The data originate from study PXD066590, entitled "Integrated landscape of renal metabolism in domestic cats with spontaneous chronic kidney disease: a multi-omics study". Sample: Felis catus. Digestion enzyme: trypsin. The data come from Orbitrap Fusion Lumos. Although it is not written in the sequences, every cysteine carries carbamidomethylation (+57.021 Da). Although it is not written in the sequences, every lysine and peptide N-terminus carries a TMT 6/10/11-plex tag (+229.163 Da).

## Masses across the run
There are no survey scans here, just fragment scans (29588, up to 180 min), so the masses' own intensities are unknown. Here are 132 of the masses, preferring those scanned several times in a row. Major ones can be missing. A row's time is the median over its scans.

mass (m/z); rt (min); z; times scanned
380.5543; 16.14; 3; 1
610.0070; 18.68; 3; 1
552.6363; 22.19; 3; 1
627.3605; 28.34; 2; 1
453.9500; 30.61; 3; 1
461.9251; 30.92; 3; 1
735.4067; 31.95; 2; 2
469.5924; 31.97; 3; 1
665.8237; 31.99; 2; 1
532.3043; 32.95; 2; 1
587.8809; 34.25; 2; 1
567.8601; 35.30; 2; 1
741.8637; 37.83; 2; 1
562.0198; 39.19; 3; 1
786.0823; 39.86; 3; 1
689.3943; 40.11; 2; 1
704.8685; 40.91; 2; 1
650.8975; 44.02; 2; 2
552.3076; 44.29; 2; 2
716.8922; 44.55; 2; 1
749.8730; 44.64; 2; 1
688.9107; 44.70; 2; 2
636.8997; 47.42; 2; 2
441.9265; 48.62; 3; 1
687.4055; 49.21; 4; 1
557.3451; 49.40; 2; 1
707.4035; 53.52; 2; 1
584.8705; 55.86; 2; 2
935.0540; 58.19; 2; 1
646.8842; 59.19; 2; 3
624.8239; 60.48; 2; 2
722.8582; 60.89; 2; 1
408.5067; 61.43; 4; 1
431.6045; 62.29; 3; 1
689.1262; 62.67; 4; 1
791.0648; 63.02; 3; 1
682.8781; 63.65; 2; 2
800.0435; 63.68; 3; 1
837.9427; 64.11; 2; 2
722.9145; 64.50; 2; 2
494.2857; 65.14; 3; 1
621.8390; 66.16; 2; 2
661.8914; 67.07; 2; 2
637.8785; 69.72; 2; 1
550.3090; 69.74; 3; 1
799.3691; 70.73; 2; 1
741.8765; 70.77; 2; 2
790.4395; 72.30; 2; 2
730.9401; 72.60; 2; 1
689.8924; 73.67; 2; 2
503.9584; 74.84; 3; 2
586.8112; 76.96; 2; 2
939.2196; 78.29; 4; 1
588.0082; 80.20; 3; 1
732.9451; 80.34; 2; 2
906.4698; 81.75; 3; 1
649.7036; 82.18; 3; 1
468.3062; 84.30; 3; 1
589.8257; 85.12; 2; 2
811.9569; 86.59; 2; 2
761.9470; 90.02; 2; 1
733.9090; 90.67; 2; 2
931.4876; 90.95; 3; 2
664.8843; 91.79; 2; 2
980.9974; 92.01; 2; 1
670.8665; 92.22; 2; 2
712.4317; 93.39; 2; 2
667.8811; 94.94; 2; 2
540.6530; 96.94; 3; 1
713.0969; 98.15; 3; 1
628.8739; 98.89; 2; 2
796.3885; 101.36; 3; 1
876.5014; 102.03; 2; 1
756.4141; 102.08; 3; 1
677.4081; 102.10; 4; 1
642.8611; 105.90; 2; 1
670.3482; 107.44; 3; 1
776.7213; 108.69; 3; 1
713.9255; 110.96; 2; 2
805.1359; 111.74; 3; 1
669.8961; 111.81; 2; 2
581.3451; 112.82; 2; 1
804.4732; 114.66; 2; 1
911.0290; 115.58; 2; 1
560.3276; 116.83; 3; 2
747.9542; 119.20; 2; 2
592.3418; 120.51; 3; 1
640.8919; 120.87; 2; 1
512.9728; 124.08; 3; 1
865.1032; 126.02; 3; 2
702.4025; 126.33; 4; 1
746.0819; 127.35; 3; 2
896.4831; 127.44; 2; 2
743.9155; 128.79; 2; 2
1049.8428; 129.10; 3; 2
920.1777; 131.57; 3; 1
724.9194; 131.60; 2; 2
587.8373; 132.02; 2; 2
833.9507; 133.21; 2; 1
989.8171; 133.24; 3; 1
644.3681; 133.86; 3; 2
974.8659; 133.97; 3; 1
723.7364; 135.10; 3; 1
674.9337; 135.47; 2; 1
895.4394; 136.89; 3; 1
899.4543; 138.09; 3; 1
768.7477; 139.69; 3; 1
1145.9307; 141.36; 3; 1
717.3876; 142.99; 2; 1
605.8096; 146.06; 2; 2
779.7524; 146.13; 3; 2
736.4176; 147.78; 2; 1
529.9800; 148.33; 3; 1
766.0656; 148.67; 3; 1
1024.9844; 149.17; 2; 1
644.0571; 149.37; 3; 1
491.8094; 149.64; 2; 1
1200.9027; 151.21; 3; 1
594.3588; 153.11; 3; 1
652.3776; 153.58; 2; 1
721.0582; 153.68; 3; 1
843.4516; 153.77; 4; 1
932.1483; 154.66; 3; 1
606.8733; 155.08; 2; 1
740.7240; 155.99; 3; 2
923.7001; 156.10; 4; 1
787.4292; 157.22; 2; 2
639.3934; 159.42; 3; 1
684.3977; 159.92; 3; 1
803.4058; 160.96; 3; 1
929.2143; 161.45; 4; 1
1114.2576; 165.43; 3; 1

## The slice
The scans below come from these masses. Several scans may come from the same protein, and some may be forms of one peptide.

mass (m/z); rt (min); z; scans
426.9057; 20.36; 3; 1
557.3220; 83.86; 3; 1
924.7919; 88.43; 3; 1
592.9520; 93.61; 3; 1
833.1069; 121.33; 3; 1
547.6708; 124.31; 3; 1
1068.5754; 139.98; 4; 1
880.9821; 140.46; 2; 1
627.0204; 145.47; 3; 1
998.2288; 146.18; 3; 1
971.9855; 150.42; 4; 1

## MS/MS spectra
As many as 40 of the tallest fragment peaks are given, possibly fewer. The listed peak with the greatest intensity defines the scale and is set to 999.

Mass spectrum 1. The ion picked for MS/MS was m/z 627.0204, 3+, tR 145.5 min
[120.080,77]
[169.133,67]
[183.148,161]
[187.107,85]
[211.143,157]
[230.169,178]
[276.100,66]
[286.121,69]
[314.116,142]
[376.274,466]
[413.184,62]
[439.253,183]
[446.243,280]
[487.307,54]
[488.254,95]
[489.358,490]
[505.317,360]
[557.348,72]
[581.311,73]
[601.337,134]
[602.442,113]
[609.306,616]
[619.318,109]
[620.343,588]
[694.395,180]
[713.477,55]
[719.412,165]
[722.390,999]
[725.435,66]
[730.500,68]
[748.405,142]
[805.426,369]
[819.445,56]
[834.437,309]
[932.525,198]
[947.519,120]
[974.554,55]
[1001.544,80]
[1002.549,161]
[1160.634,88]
Ion assignments:
internal IP-CO: 183.148
internal IP: 211.143
cleaved tag: 230.169
y1: 376.274
internal PLLD: 439.253
b2: 446.243
y2-H2O: 487.307
y2: 505.317
a3: 581.311
b3: 609.306
y3: 620.343
a4: 694.395
y4: 719.412
b4: 722.390
b5: 819.445
y5: 834.437
b6: 932.525
y6: 947.519
b8: 1160.634
Proposed sequence: TDYIPLLDVDEK
Confidence: 99%
Source protein: Microtubule-associated protein (MAP4, A0ABI8AQL9)

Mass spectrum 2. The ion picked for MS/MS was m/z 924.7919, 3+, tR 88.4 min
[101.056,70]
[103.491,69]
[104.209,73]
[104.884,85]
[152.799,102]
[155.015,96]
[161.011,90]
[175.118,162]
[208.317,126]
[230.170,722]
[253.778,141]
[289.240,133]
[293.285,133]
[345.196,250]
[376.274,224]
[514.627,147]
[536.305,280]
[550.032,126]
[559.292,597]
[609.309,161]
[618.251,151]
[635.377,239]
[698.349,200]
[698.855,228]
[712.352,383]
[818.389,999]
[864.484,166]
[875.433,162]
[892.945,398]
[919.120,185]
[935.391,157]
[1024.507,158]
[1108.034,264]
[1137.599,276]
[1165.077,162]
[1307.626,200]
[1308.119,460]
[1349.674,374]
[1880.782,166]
Ion assignments:
cleaved tag: 230.170
b1: 345.196
y1: 376.274
y2: 536.305
b3: 559.292
y3: 635.377
b8++: 712.352
b10++: 818.389
y6: 864.484
parent-NH3+++: 919.120
b6: 935.391
y7: 1024.507
y8: 1137.599
y16++: 1165.077
y10: 1349.674
Proposed sequence: DVDECSMKPDICGTAVCK
Confidence: 99%
Source protein: Vitamin K-dependent protein S (PROS1, A0ABI7XN73)

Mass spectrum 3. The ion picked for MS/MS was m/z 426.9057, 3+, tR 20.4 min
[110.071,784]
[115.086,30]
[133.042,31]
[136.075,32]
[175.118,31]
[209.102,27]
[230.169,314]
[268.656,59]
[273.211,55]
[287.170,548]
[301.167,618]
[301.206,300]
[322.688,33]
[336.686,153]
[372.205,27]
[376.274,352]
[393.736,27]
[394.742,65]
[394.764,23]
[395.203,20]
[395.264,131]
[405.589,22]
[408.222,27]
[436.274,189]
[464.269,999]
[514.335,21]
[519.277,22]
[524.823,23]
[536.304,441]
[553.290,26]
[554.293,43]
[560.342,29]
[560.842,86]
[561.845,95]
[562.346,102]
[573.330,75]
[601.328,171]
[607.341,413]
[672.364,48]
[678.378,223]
Ion assignments:
imm(H): 110.071
imm(C(cam)): 133.042
imm(Y): 136.075
internal HA: 209.102
cleaved tag: 230.169
y2++: 268.656
a1: 273.211
b3++: 301.167
b1: 301.206
b4++: 336.686
b5++: 372.205
y1: 376.274
y5++: 408.222
a2: 436.274
b2: 464.269
y2-NH3: 519.277
y2: 536.304
a3: 573.330
b3: 601.328
y3: 607.341
b4: 672.364
y4: 678.378
Proposed sequence: AYHAACK
Confidence: 99%
Source protein: Protein kinase C and casein kinase substrate in neurons 2 (PACSIN2, A0ABI7Y6R8)

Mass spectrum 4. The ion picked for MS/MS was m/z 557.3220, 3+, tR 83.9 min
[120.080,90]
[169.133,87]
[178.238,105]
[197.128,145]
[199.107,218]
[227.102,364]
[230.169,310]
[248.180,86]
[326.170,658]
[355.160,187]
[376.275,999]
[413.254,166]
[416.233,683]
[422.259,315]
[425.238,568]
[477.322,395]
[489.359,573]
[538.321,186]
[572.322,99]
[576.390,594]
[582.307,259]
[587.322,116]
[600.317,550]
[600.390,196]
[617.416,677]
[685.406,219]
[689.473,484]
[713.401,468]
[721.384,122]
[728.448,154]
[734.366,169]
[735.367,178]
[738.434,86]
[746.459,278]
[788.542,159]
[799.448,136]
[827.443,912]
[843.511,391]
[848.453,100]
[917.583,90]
Ion assignments:
internal PE-CO: 199.107
internal PE: 227.102
cleaved tag: 230.169
internal PEQ: 355.160
y1: 376.275
y5-H2O++: 413.254
b2: 416.233
y5++: 422.259
y2: 489.359
a4: 572.322
b4-H2O: 582.307
b4: 600.317
y3-NH3: 600.390
y3: 617.416
a5: 685.406
b5: 713.401
y4-H2O: 728.448
y4: 746.459
a6: 799.448
b6: 827.443
y5: 843.511
Proposed sequence: ADPSLNPEQLK
Confidence: 99%
Source protein: Protein kinase C and casein kinase substrate in neurons 2 (PACSIN2, A0ABI7Y6R8)

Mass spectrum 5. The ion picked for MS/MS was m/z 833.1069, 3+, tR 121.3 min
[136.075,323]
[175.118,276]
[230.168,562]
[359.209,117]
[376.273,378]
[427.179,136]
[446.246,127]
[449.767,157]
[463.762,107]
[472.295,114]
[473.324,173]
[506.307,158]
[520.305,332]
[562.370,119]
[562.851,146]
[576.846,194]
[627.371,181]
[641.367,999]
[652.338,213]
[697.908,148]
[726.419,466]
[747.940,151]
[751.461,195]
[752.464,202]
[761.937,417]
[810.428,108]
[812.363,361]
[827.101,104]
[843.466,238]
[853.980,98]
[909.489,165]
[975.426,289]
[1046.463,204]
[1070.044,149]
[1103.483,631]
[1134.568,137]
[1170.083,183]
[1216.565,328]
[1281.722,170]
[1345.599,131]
Ion assignments:
imm(Y): 136.075
y1: 175.118
cleaved tag: 230.168
b1: 359.209
b6++: 463.762
b7++: 520.305
b8++: 576.846
b9++: 641.367
y6: 652.338
b10++: 697.908
b11++: 726.419
b12++: 761.937
b5-NH3: 810.428
y7: 812.363
parent-H2O+++: 827.101
b13++: 843.466
b6-NH3: 909.489
y8: 975.426
y9: 1046.463
y19++: 1070.044
y10: 1103.483
y11: 1216.565
b9: 1281.722
y12: 1345.599
Proposed sequence: EQRPSVLLELGAYCGYSAVR
Confidence: 99%
Source protein: Catechol O-methyltransferase (COMT, A0ABI7ZH93)

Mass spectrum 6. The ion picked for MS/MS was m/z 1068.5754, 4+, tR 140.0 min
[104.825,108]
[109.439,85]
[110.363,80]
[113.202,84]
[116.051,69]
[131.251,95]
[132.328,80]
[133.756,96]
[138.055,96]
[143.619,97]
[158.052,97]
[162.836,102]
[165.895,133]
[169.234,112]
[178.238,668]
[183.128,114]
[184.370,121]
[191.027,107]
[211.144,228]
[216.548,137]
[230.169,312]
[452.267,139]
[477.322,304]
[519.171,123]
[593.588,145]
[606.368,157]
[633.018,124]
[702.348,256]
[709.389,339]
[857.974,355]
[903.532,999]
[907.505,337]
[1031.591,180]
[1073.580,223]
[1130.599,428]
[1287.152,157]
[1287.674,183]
Ion assignments: none
Proposed sequence: none found

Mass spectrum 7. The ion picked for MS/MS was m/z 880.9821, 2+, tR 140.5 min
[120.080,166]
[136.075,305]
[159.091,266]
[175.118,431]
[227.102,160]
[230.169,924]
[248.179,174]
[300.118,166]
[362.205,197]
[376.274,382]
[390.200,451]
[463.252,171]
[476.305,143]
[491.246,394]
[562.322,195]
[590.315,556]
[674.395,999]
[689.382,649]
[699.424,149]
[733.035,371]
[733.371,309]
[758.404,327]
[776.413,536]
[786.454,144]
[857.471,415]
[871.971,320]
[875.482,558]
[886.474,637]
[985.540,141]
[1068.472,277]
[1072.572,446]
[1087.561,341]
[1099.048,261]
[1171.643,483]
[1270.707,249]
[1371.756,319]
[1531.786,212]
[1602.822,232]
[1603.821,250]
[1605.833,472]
Ion assignments:
imm(W): 159.091
y1: 175.118
cleaved tag: 230.169
internal PDS: 300.118
a1: 362.205
b1: 390.200
a2: 463.252
b2: 491.246
a3: 562.322
b3: 590.315
y5: 674.395
b4: 689.382
b5-H2O: 758.404
b5: 776.413
b6-H2O: 857.471
parent-H2O++: 871.971
b6: 875.482
y7: 886.474
y8: 985.540
y9: 1072.572
b8: 1087.561
y10: 1171.643
y11: 1270.707
y12: 1371.756
Proposed sequence: CTVVSVPDSLLWR
Confidence: 99%
Source protein: BTB domain-containing protein (KCTD12, A0ABI7WJX0)

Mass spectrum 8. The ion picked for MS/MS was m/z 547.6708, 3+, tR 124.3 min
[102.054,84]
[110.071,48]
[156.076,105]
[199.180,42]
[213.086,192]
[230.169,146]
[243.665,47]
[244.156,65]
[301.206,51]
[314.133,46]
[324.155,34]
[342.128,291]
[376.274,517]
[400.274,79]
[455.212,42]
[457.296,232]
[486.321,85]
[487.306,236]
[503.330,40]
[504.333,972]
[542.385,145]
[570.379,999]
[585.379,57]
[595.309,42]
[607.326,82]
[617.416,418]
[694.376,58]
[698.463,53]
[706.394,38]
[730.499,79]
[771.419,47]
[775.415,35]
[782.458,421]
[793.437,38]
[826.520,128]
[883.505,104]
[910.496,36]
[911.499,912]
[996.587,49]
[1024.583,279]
Ion assignments:
imm(E): 102.054
internal PD: 213.086
cleaved tag: 230.169
y2-NH3++: 244.156
b1: 301.206
internal PDE: 342.128
y1: 376.274
b2: 400.274
internal LPDE: 455.212
b3: 457.296
y2-H2O: 486.321
y2-NH3: 487.306
y2: 504.333
a4: 542.385
b4: 570.379
y3: 617.416
y4: 730.499
b6: 782.458
a7: 883.505
b7: 911.499
a8: 996.587
b8: 1024.583
Proposed sequence: AVGLPDELIQK
Confidence: 99%
Source protein: Fatty acid-binding protein, liver (FABP1, A0ABI7W3B5)

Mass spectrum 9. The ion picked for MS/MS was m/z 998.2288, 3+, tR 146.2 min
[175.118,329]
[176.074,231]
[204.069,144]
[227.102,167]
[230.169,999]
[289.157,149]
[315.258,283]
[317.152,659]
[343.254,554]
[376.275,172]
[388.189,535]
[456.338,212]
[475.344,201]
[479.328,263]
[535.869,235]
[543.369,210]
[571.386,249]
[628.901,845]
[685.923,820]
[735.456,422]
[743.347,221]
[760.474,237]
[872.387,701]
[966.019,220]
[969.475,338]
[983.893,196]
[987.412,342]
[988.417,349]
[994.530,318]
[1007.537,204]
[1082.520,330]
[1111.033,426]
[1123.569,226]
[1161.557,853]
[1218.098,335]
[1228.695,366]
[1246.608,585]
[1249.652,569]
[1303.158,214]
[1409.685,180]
Ion assignments:
y1: 175.118
cleaved tag: 230.169
b5++: 479.328
b6++: 535.869
b7++: 571.386
b8++: 628.901
b9++: 685.923
b10++: 735.456
y8: 994.530
y11: 1249.652
y12: 1409.685
Proposed sequence: KGTVLLADNVICPGTPEFLAYVR with an M+1 precursor
Confidence: 90%
Source protein: Catechol O-methyltransferase (COMT, A0ABI7ZH93)

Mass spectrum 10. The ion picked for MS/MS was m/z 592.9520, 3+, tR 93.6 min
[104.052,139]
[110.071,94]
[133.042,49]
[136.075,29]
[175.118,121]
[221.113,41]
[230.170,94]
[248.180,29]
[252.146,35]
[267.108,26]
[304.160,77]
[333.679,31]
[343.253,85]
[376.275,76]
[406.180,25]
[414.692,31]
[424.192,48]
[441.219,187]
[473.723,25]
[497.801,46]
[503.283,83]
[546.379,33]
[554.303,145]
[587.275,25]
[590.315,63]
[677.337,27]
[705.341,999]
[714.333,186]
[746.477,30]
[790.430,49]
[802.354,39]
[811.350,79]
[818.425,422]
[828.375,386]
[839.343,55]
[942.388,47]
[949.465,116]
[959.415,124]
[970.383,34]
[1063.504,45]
Ion assignments:
imm(M): 104.052
imm(H): 110.071
imm(C(cam)): 133.042
y1: 175.118
y3++: 221.113
cleaved tag: 230.170
internal HE: 267.108
y2: 304.160
b1: 343.253
y6-NH3++: 406.180
y6++: 414.692
y3-NH3: 424.192
y3: 441.219
b2: 503.283
y4: 554.303
parent-NH3+++: 587.275
b3: 590.315
b4: 705.341
y5: 714.333
a5: 790.430
y6-NH3: 811.350
b5: 818.425
y6: 828.375
y7-NH3: 942.388
b6: 949.465
y7: 959.415
b7: 1063.504
Proposed sequence: LCSDLMNCLHER
Confidence: 99%
Source protein: Protein kinase C and casein kinase substrate in neurons 2 (PACSIN2, A0ABI7Y6R8)

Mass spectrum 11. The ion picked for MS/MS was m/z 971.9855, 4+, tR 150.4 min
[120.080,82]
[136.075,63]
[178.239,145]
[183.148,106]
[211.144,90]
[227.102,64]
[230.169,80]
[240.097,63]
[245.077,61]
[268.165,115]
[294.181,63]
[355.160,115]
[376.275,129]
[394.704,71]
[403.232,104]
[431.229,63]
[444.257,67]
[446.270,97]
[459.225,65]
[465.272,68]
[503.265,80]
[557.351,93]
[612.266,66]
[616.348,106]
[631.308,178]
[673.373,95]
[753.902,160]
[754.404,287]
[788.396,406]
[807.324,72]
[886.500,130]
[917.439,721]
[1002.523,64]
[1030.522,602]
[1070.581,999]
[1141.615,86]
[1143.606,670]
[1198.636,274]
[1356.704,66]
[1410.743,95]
Ion assignments:
imm(Y): 136.075
internal LP-CO: 183.148
internal LP: 211.144
internal EP: 227.102
cleaved tag: 230.169
internal DE: 245.077
internal PLG: 268.165
internal PEQ: 355.160
internal PLGY: 431.229
y4: 446.270
b3: 503.265
b4: 616.348
internal PLGYAE: 631.308
b5: 673.373
b6: 788.396
y8: 886.500
b7: 917.439
a8: 1002.523
b8: 1030.522
y10: 1070.581
y11: 1141.615
b9: 1143.606
y12: 1198.636
y14: 1356.704
Proposed sequence: EGSLGDELLPLGYAEPEQQEGSSAGAPSPTLELASR
Confidence: 90%
Source protein: BTB domain-containing protein (KCTD12, A0ABI7WJX0)

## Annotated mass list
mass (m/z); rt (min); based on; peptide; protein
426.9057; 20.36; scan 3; AYHAACK; PACSIN2
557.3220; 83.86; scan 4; ADPSLNPEQLK; PACSIN2
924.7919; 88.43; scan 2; DVDECSMKPDICGTAVCK; PROS1
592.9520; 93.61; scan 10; LCSDLMNCLHER; PACSIN2
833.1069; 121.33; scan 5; EQRPSVLLELGAYCGYSAVR; COMT
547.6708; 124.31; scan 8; AVGLPDELIQK; FABP1
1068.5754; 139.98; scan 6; no label; -
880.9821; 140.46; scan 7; CTVVSVPDSLLWR; KCTD12
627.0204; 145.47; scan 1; TDYIPLLDVDEK; MAP4
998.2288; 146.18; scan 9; KGTVLLADNVICPGTPEFLAYVR with an M+1 precursor; COMT
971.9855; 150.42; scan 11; EGSLGDELLPLGYAEPEQQEGSSAGAPSPTLELASR; KCTD12

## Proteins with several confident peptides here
- Scans 3, 4 and 10: 3 peptides of Protein kinase C and casein kinase substrate in neurons 2 (PACSIN2, A0ABI7Y6R8). These scans cover residues 92-103, 213-219 and 233-243 of its 541 residues.
- Scans 5 and 9: 2 peptides of Catechol O-methyltransferase (COMT, A0ABI7ZH93). These scans cover residues 103-122 and 209-231 of its 268 residues.
- Scans 7 and 11: 2 peptides of BTB domain-containing protein (KCTD12, A0ABI7WJX0). These scans cover residues 50-62 and 151-186 of its 350 residues.